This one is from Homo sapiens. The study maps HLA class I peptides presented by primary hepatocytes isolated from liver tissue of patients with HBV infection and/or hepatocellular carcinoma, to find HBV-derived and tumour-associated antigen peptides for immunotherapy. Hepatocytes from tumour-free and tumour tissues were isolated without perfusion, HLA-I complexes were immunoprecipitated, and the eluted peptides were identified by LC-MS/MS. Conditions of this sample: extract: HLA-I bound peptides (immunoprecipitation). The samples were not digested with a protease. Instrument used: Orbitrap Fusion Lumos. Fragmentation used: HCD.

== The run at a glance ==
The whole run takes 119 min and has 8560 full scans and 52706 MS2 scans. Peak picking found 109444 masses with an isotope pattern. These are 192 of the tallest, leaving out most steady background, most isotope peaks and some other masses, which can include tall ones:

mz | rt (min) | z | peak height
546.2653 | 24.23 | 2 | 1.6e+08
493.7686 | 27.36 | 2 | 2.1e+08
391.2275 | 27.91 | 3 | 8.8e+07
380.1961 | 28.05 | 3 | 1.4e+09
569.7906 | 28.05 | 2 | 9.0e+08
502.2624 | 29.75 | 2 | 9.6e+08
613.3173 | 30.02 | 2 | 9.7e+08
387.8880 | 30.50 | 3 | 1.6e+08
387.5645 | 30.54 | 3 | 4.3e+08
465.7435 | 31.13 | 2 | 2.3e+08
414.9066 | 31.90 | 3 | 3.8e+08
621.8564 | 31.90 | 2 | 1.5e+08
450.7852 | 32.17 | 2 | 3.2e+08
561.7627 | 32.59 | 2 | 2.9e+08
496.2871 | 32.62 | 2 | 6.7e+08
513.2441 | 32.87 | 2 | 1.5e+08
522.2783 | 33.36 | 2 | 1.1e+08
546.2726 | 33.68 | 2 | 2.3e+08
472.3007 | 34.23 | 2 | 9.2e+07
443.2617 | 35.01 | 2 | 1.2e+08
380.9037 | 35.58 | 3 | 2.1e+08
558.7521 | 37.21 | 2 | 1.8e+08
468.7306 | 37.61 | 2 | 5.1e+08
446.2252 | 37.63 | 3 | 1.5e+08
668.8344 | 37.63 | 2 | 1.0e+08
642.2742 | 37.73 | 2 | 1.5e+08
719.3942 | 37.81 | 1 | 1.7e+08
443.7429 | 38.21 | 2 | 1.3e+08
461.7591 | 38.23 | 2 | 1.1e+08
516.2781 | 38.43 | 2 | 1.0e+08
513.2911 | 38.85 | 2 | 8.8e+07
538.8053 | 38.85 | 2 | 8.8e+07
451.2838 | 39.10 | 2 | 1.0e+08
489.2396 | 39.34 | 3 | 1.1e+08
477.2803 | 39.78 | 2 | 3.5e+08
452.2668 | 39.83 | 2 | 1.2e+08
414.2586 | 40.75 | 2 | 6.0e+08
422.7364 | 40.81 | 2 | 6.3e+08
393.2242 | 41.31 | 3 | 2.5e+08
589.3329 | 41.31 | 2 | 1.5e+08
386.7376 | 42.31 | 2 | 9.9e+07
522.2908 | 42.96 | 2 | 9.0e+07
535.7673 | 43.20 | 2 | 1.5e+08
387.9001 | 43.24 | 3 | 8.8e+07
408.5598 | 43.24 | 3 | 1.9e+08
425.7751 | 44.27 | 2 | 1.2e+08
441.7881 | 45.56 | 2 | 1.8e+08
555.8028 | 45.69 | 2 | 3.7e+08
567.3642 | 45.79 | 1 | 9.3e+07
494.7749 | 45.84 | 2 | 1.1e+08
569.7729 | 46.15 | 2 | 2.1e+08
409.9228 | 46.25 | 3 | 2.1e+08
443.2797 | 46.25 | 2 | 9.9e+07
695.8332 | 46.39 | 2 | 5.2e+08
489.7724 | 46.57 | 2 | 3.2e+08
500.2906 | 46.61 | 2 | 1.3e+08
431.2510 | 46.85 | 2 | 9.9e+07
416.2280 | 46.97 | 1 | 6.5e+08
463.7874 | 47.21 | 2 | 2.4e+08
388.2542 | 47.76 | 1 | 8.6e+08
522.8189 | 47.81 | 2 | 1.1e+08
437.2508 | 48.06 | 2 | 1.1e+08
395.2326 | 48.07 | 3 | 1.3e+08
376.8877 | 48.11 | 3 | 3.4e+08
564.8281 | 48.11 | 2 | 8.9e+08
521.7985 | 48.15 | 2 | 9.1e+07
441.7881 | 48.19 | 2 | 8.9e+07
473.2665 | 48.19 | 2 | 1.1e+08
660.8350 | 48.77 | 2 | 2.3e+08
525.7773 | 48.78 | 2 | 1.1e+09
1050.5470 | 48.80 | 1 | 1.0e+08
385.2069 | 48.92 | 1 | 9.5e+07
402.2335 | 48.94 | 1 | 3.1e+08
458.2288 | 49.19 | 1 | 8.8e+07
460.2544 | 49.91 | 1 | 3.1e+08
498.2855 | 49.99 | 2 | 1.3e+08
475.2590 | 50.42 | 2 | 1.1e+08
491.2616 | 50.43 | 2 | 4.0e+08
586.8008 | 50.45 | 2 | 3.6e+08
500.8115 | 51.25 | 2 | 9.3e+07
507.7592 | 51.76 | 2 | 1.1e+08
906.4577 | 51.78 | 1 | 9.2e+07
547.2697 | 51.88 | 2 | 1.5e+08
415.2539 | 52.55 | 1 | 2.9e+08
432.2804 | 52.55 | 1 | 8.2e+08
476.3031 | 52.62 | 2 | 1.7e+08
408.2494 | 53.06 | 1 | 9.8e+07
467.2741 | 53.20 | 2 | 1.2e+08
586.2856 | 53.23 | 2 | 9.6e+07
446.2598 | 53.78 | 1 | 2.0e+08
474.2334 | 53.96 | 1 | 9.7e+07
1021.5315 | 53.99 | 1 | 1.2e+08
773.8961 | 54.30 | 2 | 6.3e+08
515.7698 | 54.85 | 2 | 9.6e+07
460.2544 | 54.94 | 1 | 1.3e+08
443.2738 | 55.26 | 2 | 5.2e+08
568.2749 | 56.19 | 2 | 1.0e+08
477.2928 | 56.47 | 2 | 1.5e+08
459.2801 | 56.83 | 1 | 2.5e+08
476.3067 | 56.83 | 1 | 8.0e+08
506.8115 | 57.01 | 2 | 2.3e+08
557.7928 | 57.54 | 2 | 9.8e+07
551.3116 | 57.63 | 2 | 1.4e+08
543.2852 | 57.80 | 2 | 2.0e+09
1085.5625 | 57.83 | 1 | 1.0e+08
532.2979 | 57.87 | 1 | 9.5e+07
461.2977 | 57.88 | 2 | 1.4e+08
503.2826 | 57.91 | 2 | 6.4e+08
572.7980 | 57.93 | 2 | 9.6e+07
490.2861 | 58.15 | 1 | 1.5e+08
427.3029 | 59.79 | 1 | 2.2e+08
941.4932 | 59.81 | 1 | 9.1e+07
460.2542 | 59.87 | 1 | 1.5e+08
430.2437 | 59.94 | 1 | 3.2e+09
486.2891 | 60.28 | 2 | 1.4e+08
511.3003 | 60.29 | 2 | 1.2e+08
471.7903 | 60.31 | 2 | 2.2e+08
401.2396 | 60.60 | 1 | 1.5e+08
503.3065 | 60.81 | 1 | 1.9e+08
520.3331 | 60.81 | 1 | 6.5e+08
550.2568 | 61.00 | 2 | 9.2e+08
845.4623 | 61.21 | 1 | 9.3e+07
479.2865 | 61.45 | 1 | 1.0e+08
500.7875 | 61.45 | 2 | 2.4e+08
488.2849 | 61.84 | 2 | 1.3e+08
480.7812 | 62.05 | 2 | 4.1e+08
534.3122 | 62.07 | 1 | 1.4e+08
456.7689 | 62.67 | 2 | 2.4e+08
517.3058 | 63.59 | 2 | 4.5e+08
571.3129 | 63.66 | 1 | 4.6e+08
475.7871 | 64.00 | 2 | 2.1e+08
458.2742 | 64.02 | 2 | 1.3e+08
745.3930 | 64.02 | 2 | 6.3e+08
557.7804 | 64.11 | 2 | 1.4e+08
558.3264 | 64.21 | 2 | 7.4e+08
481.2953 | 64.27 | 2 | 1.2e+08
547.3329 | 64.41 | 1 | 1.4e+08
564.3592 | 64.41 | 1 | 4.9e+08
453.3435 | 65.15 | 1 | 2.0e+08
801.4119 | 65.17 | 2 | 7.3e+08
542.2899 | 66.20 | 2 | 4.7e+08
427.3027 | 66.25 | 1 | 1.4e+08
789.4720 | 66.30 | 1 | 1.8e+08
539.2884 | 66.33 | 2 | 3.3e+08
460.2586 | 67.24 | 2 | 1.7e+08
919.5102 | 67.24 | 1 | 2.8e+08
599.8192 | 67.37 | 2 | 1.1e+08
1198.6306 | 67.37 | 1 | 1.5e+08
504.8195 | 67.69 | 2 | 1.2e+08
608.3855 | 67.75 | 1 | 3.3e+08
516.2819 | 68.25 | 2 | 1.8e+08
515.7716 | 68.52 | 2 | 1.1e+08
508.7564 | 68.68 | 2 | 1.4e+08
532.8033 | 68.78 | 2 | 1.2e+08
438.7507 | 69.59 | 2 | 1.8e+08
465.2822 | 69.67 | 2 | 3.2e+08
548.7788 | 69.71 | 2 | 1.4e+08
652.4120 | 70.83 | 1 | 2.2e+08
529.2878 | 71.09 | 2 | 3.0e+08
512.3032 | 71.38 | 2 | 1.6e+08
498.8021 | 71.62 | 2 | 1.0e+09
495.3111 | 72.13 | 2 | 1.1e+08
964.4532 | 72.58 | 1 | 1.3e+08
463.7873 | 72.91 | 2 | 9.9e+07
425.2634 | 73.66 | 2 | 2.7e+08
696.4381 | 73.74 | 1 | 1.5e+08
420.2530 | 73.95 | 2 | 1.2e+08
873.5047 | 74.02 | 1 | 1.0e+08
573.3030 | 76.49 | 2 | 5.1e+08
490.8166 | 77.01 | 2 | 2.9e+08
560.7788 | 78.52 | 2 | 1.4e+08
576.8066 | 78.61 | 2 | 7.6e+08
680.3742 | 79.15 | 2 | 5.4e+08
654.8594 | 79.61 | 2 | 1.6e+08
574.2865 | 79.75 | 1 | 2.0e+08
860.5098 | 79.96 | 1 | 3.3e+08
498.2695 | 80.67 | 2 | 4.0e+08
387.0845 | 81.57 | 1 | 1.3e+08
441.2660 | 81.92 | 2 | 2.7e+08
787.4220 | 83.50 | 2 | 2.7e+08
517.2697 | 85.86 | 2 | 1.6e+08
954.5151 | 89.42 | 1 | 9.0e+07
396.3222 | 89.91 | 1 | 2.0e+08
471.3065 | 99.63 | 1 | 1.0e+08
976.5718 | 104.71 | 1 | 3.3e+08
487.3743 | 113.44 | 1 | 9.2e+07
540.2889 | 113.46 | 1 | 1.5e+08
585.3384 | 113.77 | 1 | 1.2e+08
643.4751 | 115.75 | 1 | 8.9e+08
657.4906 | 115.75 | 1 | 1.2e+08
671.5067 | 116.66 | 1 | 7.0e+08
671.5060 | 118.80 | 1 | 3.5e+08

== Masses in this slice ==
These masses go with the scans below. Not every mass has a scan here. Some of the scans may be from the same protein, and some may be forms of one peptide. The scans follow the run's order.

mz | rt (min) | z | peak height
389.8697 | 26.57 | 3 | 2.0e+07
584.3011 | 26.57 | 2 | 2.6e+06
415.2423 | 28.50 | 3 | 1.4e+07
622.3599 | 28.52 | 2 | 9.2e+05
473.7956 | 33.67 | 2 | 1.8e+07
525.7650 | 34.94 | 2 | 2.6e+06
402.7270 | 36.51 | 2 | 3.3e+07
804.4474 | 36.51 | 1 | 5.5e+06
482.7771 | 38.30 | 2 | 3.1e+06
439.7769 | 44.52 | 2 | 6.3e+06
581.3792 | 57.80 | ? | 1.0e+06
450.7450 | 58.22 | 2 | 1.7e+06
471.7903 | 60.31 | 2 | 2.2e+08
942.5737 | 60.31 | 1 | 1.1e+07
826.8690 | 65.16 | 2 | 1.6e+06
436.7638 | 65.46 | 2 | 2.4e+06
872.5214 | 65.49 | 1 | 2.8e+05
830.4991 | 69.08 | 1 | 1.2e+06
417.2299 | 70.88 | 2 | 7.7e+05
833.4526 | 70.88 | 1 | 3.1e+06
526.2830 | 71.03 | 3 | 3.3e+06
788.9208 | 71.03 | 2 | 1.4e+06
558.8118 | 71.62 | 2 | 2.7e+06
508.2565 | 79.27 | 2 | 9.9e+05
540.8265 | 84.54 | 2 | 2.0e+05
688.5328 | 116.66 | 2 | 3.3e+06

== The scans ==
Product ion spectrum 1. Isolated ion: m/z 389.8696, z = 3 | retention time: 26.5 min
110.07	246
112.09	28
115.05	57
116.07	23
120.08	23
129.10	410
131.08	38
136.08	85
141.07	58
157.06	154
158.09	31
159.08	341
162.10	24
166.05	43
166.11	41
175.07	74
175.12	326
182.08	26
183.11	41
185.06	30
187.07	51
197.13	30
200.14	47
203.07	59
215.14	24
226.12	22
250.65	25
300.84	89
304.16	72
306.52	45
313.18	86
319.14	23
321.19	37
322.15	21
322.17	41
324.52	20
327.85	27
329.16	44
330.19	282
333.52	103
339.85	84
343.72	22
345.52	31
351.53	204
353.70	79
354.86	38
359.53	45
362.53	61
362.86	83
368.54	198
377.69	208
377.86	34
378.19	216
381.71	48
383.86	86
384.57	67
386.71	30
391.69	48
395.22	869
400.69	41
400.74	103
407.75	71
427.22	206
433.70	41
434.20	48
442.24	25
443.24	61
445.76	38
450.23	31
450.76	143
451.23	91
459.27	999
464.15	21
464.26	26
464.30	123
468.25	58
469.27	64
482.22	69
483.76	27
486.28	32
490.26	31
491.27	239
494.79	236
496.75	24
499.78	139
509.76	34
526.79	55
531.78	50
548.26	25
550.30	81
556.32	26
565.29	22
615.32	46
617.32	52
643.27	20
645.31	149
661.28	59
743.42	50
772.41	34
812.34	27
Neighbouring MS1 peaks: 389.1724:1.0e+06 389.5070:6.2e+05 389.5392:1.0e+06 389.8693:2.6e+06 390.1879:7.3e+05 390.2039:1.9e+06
Explained peaks: R-NH3 immonium at 112.09, F immonium at 120.08, y1-NH3 at 158.09, a2 at 159.08, y1 at 175.12, b2 at 187.07, y3²⁺ at 226.12, y2 at 304.16, y7³⁺ at 327.85, y8³⁺ at 351.53, y5²⁺ at 353.70, prec-CH4SO³⁺ at 368.54, prec-H2O³⁺ at 383.86, y6-CH4SO²⁺ at 395.22, y6²⁺ at 427.22, y3-NH3 at 434.20, y3 at 451.23, y7-CH4SO²⁺ at 459.27, y7²⁺ at 491.27, y8-CH4SO²⁺ at 494.79, y8²⁺ at 526.79, y4 at 550.30
Peptide: DAKM[+15.9949]RVFER
Probability: 99%
Alternatives: none

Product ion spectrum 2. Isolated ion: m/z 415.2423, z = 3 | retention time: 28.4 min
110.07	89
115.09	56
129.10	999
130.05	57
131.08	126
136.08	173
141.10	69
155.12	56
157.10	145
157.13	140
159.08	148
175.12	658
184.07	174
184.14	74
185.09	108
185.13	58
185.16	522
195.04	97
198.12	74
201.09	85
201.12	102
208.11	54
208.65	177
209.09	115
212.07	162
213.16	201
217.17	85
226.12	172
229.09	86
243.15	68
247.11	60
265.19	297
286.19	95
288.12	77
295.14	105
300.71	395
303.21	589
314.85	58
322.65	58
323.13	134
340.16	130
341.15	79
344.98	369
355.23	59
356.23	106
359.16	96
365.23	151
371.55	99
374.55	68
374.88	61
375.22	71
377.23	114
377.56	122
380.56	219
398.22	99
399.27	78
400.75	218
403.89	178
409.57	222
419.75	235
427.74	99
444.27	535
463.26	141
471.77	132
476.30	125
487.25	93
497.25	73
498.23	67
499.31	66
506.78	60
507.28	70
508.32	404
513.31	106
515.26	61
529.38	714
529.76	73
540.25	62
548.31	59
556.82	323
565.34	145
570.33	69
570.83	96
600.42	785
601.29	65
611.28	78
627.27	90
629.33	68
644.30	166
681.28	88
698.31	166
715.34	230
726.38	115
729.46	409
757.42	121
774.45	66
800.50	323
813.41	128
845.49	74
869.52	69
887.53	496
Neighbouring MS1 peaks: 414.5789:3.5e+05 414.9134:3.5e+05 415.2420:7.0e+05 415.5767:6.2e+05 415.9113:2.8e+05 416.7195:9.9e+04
Explained peaks: int SA-CO at 131.08, int AI-CO at 157.13, int SA at 159.08, y1 at 175.12, int AI at 185.13, int AE at 201.09, y3²⁺ at 208.65, b2-NH3 at 212.07, b2 at 229.09, int NK at 243.15, y4²⁺ at 265.19, y2-NH3 at 286.19, int SAE at 288.12, y5²⁺ at 300.71, y2 at 303.21, b6²⁺ at 322.65, b3-NH3 at 340.16, y6-H2O²⁺ at 356.23, int SAEA at 359.16, y6²⁺ at 365.23, y10³⁺ at 377.23, y10³⁺ isotope at 377.56, y3-NH3 at 399.27, y7²⁺ at 400.75, prec-NH3³⁺ at 409.57, y8²⁺ at 444.27, b5-H2O at 497.25, b5-NH3 at 498.23, y9-H2O²⁺ at 499.31, y9²⁺ at 508.32, b5 at 515.26, y4 at 529.38, y10-NH3²⁺ at 556.82, y10²⁺ at 565.34, y5 at 600.42, b6-NH3 at 627.27, b6 at 644.30, b7-NH3 at 698.31, b7 at 715.34, y6 at 729.46, y7 at 800.50, y8-H2O at 869.52, y8 at 887.53
Peptide: NNKSAEAILKR
Probability: 99%
Alternatives: none

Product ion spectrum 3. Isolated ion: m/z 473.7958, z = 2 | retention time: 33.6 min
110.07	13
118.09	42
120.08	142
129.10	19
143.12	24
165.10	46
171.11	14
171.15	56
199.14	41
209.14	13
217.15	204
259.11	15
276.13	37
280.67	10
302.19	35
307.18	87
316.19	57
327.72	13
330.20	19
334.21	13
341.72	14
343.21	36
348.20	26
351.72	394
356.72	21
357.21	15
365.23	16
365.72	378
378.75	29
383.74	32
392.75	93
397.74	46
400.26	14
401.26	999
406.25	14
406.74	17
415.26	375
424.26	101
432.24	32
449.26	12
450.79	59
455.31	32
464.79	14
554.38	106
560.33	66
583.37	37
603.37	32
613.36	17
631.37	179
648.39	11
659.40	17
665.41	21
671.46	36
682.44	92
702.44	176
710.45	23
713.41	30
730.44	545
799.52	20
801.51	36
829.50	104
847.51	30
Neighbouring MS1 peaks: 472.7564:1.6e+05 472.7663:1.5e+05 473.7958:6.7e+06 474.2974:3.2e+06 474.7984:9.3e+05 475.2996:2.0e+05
Explained peaks: y1 at 118.09, F immonium at 120.08, int AV-CO at 143.12, int AV at 171.11, y2-H2O at 199.14, y2 at 217.15, b2-NH3 at 259.11, b2 at 276.13, b4²⁺ at 280.67, b5-H2O²⁺ at 307.18, b5²⁺ at 316.19, b6-H2O²⁺ at 356.72, b6-NH3²⁺ at 357.21, b6²⁺ at 365.72, y7²⁺ at 400.26, b7-H2O²⁺ at 406.25, b7-NH3²⁺ at 406.74, b7²⁺ at 415.26, b3 at 432.24, int RKAV at 455.31, prec-H2O²⁺ at 464.79, b4 at 560.33, a5 at 603.37, b5-H2O at 613.36, b5 at 631.37, y6 at 671.46, a6 at 702.44, b6-NH3 at 713.41, b6 at 730.44, y7 at 799.52, a7 at 801.51, b7 at 829.50
Peptide: FQRKAVVV
Probability: 99%
Alternatives: none

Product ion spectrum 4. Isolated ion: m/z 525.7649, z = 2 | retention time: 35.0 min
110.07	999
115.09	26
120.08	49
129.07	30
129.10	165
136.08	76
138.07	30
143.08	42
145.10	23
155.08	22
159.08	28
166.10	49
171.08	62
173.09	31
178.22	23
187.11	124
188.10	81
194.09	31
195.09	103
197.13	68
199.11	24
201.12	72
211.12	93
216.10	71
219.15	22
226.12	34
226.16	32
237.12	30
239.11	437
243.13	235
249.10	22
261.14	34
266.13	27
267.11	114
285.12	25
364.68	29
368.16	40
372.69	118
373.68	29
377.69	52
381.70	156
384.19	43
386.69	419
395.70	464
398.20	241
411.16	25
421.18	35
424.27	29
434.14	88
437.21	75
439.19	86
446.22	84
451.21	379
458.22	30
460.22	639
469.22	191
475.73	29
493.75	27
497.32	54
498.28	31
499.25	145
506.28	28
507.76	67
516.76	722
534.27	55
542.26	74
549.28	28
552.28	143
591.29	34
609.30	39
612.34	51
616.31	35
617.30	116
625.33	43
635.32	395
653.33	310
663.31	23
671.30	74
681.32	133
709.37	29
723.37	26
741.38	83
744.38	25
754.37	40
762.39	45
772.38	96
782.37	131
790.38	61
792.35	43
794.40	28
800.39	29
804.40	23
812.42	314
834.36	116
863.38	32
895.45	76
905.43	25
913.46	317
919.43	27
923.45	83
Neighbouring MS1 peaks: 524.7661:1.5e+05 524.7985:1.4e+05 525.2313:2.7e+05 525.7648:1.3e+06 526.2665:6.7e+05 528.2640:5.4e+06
Explained peaks: H immonium at 110.07, int TA-CO at 145.10, int TA-H2O at 155.08, int TA at 173.09, a2 at 211.12, b2 at 239.11, y2-H2O at 243.13, int HE-H2O at 249.10, y2 at 261.14, int HE at 267.11, int THE at 368.16, b7-H2O²⁺ at 386.69, b7²⁺ at 395.70, y3 at 398.20, b4-H2O at 421.18, b4 at 439.19, b8-H2O²⁺ at 451.21, b8²⁺ at 460.22, y4 at 499.25, prec-H2O²⁺ at 516.76, b5-H2O at 534.27, b5 at 552.28, y5 at 612.34, a6 at 625.33, b6-H2O at 635.32, b6 at 653.33, y6-H2O at 723.37, y6 at 741.38, a7 at 762.39, b7-H2O at 772.38, b7 at 790.38, y7-H2O at 794.40, y7 at 812.42, y8-H2O at 895.45, y8 at 913.46, b8 at 919.43
Peptide: HTAEITHEI
Probability: 99%
Alternatives: none

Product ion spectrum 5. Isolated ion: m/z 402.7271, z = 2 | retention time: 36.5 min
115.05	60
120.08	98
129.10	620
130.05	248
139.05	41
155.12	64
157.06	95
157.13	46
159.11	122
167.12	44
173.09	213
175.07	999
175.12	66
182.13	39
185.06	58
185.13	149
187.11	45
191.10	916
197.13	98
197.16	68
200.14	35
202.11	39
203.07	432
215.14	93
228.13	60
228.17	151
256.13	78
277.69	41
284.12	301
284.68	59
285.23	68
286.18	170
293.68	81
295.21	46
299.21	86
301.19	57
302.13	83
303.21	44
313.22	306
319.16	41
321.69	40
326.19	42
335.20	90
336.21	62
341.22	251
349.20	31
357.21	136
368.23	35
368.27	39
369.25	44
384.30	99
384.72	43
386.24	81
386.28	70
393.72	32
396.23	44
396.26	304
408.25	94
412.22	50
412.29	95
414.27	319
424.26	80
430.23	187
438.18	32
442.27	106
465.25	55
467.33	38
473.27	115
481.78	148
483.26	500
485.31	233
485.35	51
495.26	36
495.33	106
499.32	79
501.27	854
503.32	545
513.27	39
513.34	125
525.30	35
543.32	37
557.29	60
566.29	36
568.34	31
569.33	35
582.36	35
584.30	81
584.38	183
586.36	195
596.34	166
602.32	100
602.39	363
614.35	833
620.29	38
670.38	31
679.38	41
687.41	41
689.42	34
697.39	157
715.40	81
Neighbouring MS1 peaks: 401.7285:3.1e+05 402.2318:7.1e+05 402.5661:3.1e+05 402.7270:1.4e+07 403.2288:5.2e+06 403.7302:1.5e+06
Explained peaks: int AL-CO at 157.13, int SV-CO at 159.11, y2-H2O at 173.09, a2 at 175.07, b2-H2O at 185.06, int AL at 185.13, int SV at 187.11, y2 at 191.10, int LT-H2O at 197.13, int KA at 200.14, b2 at 203.07, int LT at 215.14, int VK at 228.17, b3-H2O at 284.12, y3-H2O at 286.18, int VKA at 299.21, b3 at 302.13, int KAL at 313.22, y7-H2O²⁺ at 336.21, b7-H2O²⁺ at 349.20, y4-H2O at 357.21, int SVKA at 386.24, prec-H2O²⁺ at 393.72, b4-H2O at 412.22, int VKAL at 412.29, int KALT at 414.27, b4 at 430.23, a5 at 473.27, b5-H2O at 483.26, y5-H2O at 485.31, b5 at 501.27, y5 at 503.32, y6-H2O at 584.38, a6 at 586.36, b6-H2O at 596.34, y6 at 602.39, b6 at 614.35, a7 at 687.41, y7 at 689.42, b7-H2O at 697.39, b7 at 715.40
Peptide: DSVKALTA
Probability: 99%
Alternatives: none

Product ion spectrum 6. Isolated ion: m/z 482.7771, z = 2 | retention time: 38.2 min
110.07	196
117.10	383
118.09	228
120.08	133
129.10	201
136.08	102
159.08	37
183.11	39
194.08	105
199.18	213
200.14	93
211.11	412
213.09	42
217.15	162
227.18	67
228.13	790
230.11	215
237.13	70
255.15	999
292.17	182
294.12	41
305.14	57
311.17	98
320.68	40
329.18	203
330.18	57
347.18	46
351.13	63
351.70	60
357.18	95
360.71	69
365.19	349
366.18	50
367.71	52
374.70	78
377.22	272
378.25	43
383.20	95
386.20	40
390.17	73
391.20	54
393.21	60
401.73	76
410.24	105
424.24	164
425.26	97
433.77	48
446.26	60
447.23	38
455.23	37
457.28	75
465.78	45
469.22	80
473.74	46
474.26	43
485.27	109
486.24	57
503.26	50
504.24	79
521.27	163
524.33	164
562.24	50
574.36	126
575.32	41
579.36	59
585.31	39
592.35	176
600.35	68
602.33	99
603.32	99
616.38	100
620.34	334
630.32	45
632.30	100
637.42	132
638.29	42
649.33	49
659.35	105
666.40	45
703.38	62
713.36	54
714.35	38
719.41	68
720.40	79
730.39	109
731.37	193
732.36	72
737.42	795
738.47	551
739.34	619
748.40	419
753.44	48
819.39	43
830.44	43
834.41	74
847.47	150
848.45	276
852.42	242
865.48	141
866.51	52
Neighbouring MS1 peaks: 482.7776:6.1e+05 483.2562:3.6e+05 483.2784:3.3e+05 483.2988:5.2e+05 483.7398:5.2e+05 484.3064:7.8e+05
Explained peaks: y1 at 118.09, Y immonium at 136.08, a2 at 200.14, b2-NH3 at 211.11, y2 at 217.15, b2 at 228.13, int TQV at 329.18, b6²⁺ at 374.70, b3 at 391.20, int YKT at 393.21, b7²⁺ at 424.24, y4 at 446.26, int KTQV at 457.28, int QYKT at 521.27, y5 at 574.36, a5 at 592.35, b5-H2O at 602.33, b5-NH3 at 603.32, b5 at 620.34, y6-H2O at 719.41, y6-NH3 at 720.40, b6-H2O at 730.39, b6-NH3 at 731.37, y6 at 737.42, b6 at 748.40, b7-NH3 at 830.44, b7 at 847.47, y7-NH3 at 848.45, y7 at 865.48
Peptide: VQYKTQVV
Probability: 99%
Alternatives: none

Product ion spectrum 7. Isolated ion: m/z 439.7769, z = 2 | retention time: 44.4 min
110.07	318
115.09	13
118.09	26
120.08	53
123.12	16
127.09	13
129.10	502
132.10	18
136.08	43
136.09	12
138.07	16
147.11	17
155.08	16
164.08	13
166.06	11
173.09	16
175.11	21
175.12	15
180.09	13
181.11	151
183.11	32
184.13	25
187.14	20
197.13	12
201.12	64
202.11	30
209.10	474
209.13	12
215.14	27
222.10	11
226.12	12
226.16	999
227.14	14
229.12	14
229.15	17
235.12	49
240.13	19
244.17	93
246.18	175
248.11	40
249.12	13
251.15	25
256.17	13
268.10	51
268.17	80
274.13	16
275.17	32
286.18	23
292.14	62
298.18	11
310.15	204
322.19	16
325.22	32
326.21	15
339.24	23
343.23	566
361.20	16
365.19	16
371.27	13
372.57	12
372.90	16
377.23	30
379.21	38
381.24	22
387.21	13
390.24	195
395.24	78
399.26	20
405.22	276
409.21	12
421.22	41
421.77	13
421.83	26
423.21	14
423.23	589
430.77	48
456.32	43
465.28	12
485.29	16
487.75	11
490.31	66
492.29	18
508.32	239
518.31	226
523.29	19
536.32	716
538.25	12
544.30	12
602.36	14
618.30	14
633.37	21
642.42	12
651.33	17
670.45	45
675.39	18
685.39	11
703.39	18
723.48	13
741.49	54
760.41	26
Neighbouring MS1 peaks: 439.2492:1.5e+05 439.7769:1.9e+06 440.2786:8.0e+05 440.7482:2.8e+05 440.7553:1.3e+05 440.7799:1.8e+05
Explained peaks: H immonium at 110.07, y1 at 118.09, int AT-H2O at 155.08, int AT at 173.09, a2 at 181.11, int TI-CO at 187.14, int TI-H2O at 197.13, b2 at 209.10, int TI at 215.14, int PK at 226.16, y2-NH3 at 229.15, y2 at 246.18, int ATI-H2O at 268.17, int ATI at 286.18, b3-H2O at 292.14, b3 at 310.15, y3-H2O at 325.22, y3-NH3 at 326.21, int IPK at 339.24, y3 at 343.23, b7²⁺ at 381.24, a4 at 395.24, int ATII at 399.26, b4-H2O at 405.22, b4 at 423.23, prec-H2O²⁺ at 430.77, y4 at 456.32, a5 at 508.32, b5-H2O at 518.31, b5 at 536.32, b6 at 633.37, y6 at 670.45, y7-H2O at 723.48, y7 at 741.49
Peptide: HATIIPKV
Probability: 99%
Alternatives: none

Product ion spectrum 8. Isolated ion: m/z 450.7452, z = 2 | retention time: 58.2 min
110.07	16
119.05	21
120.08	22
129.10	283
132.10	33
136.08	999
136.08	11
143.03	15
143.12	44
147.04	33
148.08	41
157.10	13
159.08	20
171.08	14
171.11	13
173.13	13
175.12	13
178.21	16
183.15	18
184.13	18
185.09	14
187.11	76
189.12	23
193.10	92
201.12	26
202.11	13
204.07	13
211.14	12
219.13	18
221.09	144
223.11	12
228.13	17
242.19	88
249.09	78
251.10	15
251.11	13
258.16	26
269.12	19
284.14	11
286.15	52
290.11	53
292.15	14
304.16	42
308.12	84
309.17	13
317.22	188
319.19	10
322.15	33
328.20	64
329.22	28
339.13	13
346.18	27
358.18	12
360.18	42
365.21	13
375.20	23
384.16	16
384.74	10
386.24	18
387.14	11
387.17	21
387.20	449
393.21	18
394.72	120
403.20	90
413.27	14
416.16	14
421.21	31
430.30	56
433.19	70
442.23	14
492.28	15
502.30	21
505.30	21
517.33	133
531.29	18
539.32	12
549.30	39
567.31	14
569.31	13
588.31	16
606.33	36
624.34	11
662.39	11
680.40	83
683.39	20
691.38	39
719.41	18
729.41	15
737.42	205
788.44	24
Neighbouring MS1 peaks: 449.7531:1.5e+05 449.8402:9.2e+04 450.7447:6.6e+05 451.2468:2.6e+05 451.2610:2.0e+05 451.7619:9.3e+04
Explained peaks: y1 at 132.10, Y immonium at 136.08, y2-H2O at 171.11, int SL-CO at 173.13, y2 at 189.12, a2 at 193.10, int SL at 201.12, b2 at 221.09, int YS-CO at 223.11, int LK at 242.19, int YS at 251.10, int GYS-H2O at 290.11, int GYS at 308.12, y3 at 317.22, int SLK at 329.22, b3 at 384.16, int SLKG at 386.24, int GYSL at 421.21, y4 at 430.30, prec-NH3²⁺ at 442.23, int YSLK at 492.28, y5 at 517.33, y6-H2O at 662.39, y6 at 680.40, y7-H2O at 719.41, y7 at 737.42
Peptide: YGYSLKGI
Probability: 99%
Alternatives: none

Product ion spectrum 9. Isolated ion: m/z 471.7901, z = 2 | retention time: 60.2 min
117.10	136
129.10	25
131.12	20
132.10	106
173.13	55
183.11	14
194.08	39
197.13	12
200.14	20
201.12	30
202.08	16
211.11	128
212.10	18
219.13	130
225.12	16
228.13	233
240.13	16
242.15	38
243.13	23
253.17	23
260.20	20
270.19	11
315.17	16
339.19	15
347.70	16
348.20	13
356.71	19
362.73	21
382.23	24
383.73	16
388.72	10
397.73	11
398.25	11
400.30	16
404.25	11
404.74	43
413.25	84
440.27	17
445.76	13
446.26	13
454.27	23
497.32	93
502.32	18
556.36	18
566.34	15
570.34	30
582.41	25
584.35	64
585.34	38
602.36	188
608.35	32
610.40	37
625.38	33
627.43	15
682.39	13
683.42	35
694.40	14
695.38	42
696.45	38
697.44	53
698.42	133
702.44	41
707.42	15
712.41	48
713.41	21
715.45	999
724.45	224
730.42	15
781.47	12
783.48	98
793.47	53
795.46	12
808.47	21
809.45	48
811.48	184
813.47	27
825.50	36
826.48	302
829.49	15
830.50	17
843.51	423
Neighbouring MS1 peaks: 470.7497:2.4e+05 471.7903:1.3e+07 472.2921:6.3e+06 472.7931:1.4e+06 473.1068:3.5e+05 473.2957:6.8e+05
Explained peaks: y1 at 132.10, a2 at 200.14, y2-H2O at 201.12, int NS at 202.08, b2-NH3 at 211.11, y2 at 219.13, b2 at 228.13, int QL at 242.15, int LR at 270.19, y3-H2O at 315.17, b6²⁺ at 362.73, b7-NH3²⁺ at 397.73, int QLR at 398.25, y7-H2O²⁺ at 413.25, y4 at 446.26, b4 at 497.32, a5 at 582.41, y5-H2O at 584.35, y5-NH3 at 585.34, y5 at 602.36, b5 at 610.40, a6 at 696.45, y6-H2O at 697.44, y6-NH3 at 698.42, b6-NH3 at 707.42, y6 at 715.45, b6 at 724.45, a7 at 783.48, b7-H2O at 793.47, b7 at 811.48, y7-H2O at 825.50, y7-NH3 at 826.48, y7 at 843.51
Peptide: VQLRLNSI
Probability: 99%
Alternatives: none

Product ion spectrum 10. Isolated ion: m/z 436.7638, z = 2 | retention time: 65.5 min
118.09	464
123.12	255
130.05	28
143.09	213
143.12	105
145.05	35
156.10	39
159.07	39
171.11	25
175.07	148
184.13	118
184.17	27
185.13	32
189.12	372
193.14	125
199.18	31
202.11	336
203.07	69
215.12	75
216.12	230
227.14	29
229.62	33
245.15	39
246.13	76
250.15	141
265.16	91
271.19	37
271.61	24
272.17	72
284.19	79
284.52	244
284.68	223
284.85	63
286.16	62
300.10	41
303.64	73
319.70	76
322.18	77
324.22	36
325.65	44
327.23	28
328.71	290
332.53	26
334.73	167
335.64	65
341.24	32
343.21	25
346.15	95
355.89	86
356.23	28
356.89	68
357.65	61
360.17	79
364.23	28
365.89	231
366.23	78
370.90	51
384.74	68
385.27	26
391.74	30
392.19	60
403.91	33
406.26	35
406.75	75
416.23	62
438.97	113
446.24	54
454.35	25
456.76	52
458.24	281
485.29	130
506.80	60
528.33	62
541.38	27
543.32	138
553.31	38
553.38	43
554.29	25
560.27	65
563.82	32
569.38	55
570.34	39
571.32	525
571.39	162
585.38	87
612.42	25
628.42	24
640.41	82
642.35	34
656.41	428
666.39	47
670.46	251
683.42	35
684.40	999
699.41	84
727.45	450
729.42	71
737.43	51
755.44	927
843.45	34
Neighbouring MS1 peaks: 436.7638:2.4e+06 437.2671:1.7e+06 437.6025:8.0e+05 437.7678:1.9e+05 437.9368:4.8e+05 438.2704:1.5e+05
Explained peaks: y1 at 118.09, y2-H2O at 171.11, a2 at 175.07, y2 at 189.12, b2 at 203.07, b4²⁺ at 229.62, b5²⁺ at 286.16, int SVR at 343.21, b4 at 458.24, a5 at 543.32, b5-H2O at 553.31, b5-NH3 at 554.29, b5 at 571.32, y5 at 571.39, a6 at 656.41, b6-H2O at 666.39, y6 at 670.46, b6 at 684.40, a7 at 727.45, b7-H2O at 737.43, b7 at 755.44
Peptide: DSVRLLAV
Probability: 99%
Alternatives: none

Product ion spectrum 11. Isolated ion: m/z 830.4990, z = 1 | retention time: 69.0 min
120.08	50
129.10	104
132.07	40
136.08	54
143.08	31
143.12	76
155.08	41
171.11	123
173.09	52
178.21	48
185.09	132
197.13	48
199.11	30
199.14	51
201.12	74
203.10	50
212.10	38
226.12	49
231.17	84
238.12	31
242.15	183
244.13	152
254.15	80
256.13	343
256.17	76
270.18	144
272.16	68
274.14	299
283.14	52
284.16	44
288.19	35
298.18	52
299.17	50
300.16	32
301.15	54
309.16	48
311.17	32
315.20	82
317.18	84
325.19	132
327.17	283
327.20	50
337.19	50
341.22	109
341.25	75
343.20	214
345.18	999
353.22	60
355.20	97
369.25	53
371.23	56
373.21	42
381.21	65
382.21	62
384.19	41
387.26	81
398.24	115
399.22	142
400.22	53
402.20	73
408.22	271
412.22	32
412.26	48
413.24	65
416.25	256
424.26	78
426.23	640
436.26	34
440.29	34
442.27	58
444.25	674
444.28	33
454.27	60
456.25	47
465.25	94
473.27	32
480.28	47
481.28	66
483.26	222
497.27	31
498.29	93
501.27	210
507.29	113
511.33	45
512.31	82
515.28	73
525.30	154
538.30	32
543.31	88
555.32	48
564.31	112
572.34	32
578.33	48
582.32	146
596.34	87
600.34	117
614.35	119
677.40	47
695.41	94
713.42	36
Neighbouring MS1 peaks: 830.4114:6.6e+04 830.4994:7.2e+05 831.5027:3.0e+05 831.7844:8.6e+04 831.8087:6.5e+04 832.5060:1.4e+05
Explained peaks: b2 at 203.10, int TAA-H2O at 226.12, y2 at 231.17, int AAV at 242.15, int TAA at 244.13, int VVG at 256.17, y3-H2O at 270.18, b3 at 274.14, y3 at 288.19, a4 at 317.18, b4-H2O at 327.17, int AVVG at 327.20, int AAVV at 341.22, int TAAV at 343.20, b4 at 345.18, y4-H2O at 369.25, y4 at 387.26, a5 at 416.25, b5-H2O at 426.23, b5 at 444.25, b6-H2O at 525.30, b6 at 543.31, a7 at 572.34, b7-H2O at 582.32, b7 at 600.34, b8-H2O at 695.41, b8 at 713.42
Peptide: TTAAVVGLV
Probability: 95%
Alternatives: none

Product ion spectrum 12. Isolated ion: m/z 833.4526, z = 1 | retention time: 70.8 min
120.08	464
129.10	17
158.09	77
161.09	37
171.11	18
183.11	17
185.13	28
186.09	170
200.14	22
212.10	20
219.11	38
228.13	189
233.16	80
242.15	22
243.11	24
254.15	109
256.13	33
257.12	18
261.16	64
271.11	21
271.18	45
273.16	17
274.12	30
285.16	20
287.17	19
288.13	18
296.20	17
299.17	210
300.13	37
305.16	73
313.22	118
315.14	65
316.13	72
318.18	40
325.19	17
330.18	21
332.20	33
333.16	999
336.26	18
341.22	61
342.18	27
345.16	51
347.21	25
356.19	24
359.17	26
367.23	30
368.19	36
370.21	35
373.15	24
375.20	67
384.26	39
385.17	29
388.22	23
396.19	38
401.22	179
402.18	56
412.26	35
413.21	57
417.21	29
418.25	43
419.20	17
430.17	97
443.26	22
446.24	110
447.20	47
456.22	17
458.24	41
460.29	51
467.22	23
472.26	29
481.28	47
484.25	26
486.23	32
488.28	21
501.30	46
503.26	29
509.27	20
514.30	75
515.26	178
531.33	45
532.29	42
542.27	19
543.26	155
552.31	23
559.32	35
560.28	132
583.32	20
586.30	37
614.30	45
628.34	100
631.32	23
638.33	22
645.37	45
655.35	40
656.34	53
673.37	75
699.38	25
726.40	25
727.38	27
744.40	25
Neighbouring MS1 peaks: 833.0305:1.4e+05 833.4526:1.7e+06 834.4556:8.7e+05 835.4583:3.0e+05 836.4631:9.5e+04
Explained peaks: F immonium at 120.08, a2 at 158.09, y2 at 161.09, int IG at 171.11, int LA at 185.13, b2 at 186.09, int AF at 219.11, int IGG at 228.13, int FI-CO at 233.16, int GLA at 242.15, int FI at 261.16, int GGLA at 299.17, a3 at 305.16, int FIG at 318.18, int AFI at 332.20, b3 at 333.16, int IGGL at 341.22, int FIGG at 375.20, y5 at 388.22, a4 at 418.25, b4 at 446.24, b5-NH3 at 486.23, y6 at 501.30, b5 at 503.26, a6 at 532.29, b6-H2O at 542.27, b6-NH3 at 543.26, b6 at 560.28, a7 at 645.37, b7-H2O at 655.35, b7-NH3 at 656.34, b7 at 673.37, b8-H2O at 726.40, b8-NH3 at 727.38, b8 at 744.40
Peptide: NAFIGGLAA
Probability: 95%
Alternatives: none

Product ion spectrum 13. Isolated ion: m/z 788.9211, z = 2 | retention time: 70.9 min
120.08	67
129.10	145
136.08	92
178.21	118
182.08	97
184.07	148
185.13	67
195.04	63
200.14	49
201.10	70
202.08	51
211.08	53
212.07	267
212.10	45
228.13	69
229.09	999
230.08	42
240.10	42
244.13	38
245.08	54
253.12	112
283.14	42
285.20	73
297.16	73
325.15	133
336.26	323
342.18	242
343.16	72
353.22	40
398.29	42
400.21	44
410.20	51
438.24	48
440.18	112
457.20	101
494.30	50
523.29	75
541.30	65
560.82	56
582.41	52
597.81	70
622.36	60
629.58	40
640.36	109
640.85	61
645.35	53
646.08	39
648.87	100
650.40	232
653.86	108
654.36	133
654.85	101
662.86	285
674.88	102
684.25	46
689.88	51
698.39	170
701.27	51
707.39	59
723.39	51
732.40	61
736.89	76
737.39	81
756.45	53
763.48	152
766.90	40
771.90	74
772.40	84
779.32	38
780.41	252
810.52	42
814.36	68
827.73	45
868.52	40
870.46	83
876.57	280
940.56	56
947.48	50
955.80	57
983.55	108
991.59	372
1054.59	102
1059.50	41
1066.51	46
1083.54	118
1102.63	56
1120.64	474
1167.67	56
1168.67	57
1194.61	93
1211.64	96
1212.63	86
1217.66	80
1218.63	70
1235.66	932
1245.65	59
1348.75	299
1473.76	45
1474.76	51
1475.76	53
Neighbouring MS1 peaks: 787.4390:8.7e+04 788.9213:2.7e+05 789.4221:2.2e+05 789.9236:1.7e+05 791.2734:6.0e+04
Explained peaks: Y immonium at 136.08, y1 at 182.08, int LA at 185.13, int NL-CO at 200.14, a2 at 201.10, b2-H2O at 211.08, b2-NH3 at 212.07, int NL at 228.13, b2 at 229.09, int DE at 245.08, y2 at 253.12, int RK at 285.20, b3-NH3 at 325.15, b3 at 342.18, int NLD at 343.16, int IRK at 398.29, b4-NH3 at 440.18, b4 at 457.20, y4 at 494.30, y9²⁺ at 560.82, b10-NH3²⁺ at 597.81, y5 at 650.40, b11-H2O²⁺ at 653.86, b11-H2O²⁺ isotope at 654.36, b11²⁺ at 662.86, y11²⁺ at 674.88, b6-NH3 at 684.25, b12-NH3²⁺ at 689.88, b12²⁺ at 698.39, b6 at 701.27, y12-NH3²⁺ at 723.39, y6 at 763.48, prec-NH3²⁺ at 780.41, b7 at 814.36, y7 at 876.57, y8 at 991.59, b9-NH3 at 1066.51, b9 at 1083.54, y9-H2O at 1102.63, y9 at 1120.64, b10-NH3 at 1194.61, b10 at 1211.64, y10-H2O at 1217.66, y10-NH3 at 1218.63, y10 at 1235.66, y11 at 1348.75
Peptide: NNLDEDLIRKLAY
Probability: 99%
Alternatives: none

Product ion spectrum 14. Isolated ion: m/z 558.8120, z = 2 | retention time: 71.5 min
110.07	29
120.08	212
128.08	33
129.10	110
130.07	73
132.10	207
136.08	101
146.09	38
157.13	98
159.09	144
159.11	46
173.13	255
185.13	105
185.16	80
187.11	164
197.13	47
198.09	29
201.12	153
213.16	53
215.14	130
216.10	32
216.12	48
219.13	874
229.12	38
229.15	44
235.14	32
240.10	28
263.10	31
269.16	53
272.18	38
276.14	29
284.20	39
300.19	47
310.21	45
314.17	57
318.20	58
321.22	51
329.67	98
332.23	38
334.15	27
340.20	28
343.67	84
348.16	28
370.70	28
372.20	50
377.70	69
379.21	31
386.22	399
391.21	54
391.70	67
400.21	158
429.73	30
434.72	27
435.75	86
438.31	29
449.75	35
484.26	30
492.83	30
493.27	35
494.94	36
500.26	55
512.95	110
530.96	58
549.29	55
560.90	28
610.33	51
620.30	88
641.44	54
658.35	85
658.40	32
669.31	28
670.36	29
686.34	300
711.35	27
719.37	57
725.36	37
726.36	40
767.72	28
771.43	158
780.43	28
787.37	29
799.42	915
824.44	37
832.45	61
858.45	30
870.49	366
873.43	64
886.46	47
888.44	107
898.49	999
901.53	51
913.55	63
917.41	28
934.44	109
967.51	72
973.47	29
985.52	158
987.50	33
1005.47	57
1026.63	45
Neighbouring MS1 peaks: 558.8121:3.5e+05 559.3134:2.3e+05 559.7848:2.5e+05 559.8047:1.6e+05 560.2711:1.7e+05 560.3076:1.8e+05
Explained peaks: y1 at 132.10, W immonium at 159.09, int VS-CO at 159.11, int LV-CO at 185.16, int VS at 187.11, b2-H2O at 198.09, y2-H2O at 201.12, int LV at 213.16, b2 at 216.10, y2 at 219.13, y3-H2O at 300.19, y3 at 318.20, b5²⁺ at 343.67, b3 at 372.20, b6-H2O²⁺ at 391.21, b6-NH3²⁺ at 391.70, b6²⁺ at 400.21, b7²⁺ at 449.75, b8-H2O²⁺ at 484.26, b8²⁺ at 493.27, b4 at 500.26, a5 at 658.35, b5-NH3 at 669.31, b5 at 686.34, a6 at 771.43, b6 at 799.42, a7 at 870.49, b7 at 898.49, y7 at 901.53, b8-H2O at 967.51, b8 at 985.52
Peptide: SQRQWLVSI
Probability: 99%
Alternatives: none

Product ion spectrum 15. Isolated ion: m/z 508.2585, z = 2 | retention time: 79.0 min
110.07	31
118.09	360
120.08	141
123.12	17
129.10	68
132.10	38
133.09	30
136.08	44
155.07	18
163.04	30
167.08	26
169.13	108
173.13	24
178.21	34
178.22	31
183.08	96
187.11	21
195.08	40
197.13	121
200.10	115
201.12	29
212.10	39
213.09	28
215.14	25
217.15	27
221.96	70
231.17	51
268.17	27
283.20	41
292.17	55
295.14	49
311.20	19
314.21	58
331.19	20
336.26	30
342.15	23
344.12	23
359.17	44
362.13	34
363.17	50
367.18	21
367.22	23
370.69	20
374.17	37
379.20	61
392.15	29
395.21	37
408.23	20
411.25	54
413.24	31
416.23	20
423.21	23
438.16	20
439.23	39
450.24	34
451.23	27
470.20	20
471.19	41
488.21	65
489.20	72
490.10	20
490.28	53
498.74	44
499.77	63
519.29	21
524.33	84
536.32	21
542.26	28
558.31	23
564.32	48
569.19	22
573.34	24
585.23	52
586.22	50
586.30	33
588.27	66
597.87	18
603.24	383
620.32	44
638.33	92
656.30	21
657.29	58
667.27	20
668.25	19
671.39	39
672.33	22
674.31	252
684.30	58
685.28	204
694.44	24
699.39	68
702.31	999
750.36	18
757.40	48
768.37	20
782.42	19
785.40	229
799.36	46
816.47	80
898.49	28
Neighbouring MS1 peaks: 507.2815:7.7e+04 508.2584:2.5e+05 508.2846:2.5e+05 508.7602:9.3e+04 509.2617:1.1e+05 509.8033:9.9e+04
Explained peaks: y1 at 118.09, F immonium at 120.08, int VP-CO at 169.13, b2-NH3 at 195.08, int VP at 197.13, b2 at 212.10, y2 at 217.15, y3 at 314.21, b3-NH3 at 342.15, b3 at 359.17, int PFE at 374.17, int FED at 392.15, b4-H2O at 470.20, b4-NH3 at 471.19, b4 at 488.21, int PFED at 489.20, b5-H2O at 585.23, b5-NH3 at 586.22, int PFEDV at 588.27, b5 at 603.24, a6 at 674.31, b6-H2O at 684.30, b6-NH3 at 685.28, b6 at 702.31, b7 at 799.36
Peptide: NPFEDVPVV
Probability: 99%
Alternatives: none

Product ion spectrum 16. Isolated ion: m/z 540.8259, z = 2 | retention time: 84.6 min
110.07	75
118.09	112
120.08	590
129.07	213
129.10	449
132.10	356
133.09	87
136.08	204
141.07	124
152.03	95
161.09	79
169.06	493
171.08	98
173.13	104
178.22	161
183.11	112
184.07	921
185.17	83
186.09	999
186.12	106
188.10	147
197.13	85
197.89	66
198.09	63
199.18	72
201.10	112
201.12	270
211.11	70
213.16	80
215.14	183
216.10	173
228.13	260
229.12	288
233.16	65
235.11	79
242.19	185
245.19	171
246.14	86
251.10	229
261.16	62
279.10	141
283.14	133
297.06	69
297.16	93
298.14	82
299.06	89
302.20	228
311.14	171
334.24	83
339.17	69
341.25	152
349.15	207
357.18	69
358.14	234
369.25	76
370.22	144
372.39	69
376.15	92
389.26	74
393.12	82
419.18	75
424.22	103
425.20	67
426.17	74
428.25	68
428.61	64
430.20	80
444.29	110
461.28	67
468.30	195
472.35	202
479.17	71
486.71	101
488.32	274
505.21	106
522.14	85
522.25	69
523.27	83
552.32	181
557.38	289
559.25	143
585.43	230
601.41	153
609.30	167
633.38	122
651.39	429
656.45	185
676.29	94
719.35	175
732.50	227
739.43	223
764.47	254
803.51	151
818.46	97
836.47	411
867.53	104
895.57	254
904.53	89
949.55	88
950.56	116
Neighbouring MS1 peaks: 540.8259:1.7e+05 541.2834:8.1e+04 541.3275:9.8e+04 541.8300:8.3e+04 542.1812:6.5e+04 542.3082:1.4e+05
Explained peaks: F immonium at 120.08, y1 at 132.10, Y immonium at 136.08, b2-NH3 at 169.06, b2 at 186.09, y2 at 245.19, int LKV at 341.25, b3 at 349.15, int FLK at 389.26, int YFL at 424.22, y4 at 472.35, int FLKV at 488.32, int YFLK at 552.32, y5 at 585.43, b5 at 609.30, y6 at 732.50, b7-H2O at 818.46, b7 at 836.47, y7 at 895.57, b8 at 949.55
Peptide: GQYFLKVLI
Probability: 99%
Alternatives: none

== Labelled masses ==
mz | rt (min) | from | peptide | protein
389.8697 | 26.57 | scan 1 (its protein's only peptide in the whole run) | DAKM[+15.9949]RVFER | PHAF1 (rests on one peptide)
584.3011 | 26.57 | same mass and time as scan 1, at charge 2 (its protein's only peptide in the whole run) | DAKM[+15.9949]RVFER | PHAF1 (rests on one peptide)
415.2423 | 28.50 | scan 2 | NNKSAEAILKR | ANKFY1
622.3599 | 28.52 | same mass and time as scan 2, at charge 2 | NNKSAEAILKR | ANKFY1
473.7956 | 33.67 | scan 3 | FQRKAVVV | HNRNPU
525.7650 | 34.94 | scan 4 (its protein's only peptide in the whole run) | HTAEITHEI | FANCC (rests on one peptide)
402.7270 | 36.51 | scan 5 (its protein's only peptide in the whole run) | DSVKALTA | FAM167B (rests on one peptide)
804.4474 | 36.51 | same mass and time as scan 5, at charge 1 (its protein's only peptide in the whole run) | DSVKALTA | FAM167B (rests on one peptide)
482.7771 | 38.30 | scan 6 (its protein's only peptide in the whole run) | VQYKTQVV | CSTA (rests on one peptide)
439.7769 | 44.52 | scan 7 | HATIIPKV | PPP2R1A
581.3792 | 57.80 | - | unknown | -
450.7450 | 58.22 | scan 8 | YGYSLKGI | HNRNPU
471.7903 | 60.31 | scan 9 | VQLRLNSI | PPP2R1A (or a close relative)
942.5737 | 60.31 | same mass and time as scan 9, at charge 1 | VQLRLNSI | PPP2R1A (or a close relative)
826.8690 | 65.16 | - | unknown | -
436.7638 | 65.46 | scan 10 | DSVRLLAV | PPP2R1A (or a close relative)
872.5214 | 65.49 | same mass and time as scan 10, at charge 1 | DSVRLLAV | PPP2R1A (or a close relative)
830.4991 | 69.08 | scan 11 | TTAAVVGLV | UBA1
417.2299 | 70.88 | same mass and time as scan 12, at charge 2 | NAFIGGLAA | UBA1
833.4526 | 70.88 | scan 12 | NAFIGGLAA | UBA1
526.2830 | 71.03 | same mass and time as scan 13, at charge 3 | NNLDEDLIRKLAY | UBA1
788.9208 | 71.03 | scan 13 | NNLDEDLIRKLAY | UBA1
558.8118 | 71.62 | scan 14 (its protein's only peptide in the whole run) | SQRQWLVSI | PPM1F (rests on one peptide)
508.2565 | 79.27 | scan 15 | NPFEDVPVV | ANKFY1
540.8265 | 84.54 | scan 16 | GQYFLKVLI | NOVA1
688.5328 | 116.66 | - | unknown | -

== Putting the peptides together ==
- Scans 2 and 15: 2 peptides of Rabankyrin-5 (ANKFY1, Q9P2R3). These scans cover residues 421-429 and 849-859 of its 1169 residues.
- Scans 3 and 8: 2 peptides of Heterogeneous nuclear ribonucleoprotein U (HNRNPU, Q00839). These scans cover residues 379-386 and 599-606 of its 825 residues.
- Scans 7, 9 and 10: 3 peptides of Serine/threonine-protein phosphatase 2A 65 kDa regulatory subunit A alpha isoform (PPP2R1A, P30153). These scans cover residues 25-32, 218-225 and 479-486 of its 589 residues. 2 of the peptides could also come from a close relative.
- Scans 11, 12 and 13: 3 peptides of Ubiquitin-like modifier-activating enzyme 1 (UBA1, P22314). These scans cover residues 376-388, 398-406 and 897-905 of its 1058 residues.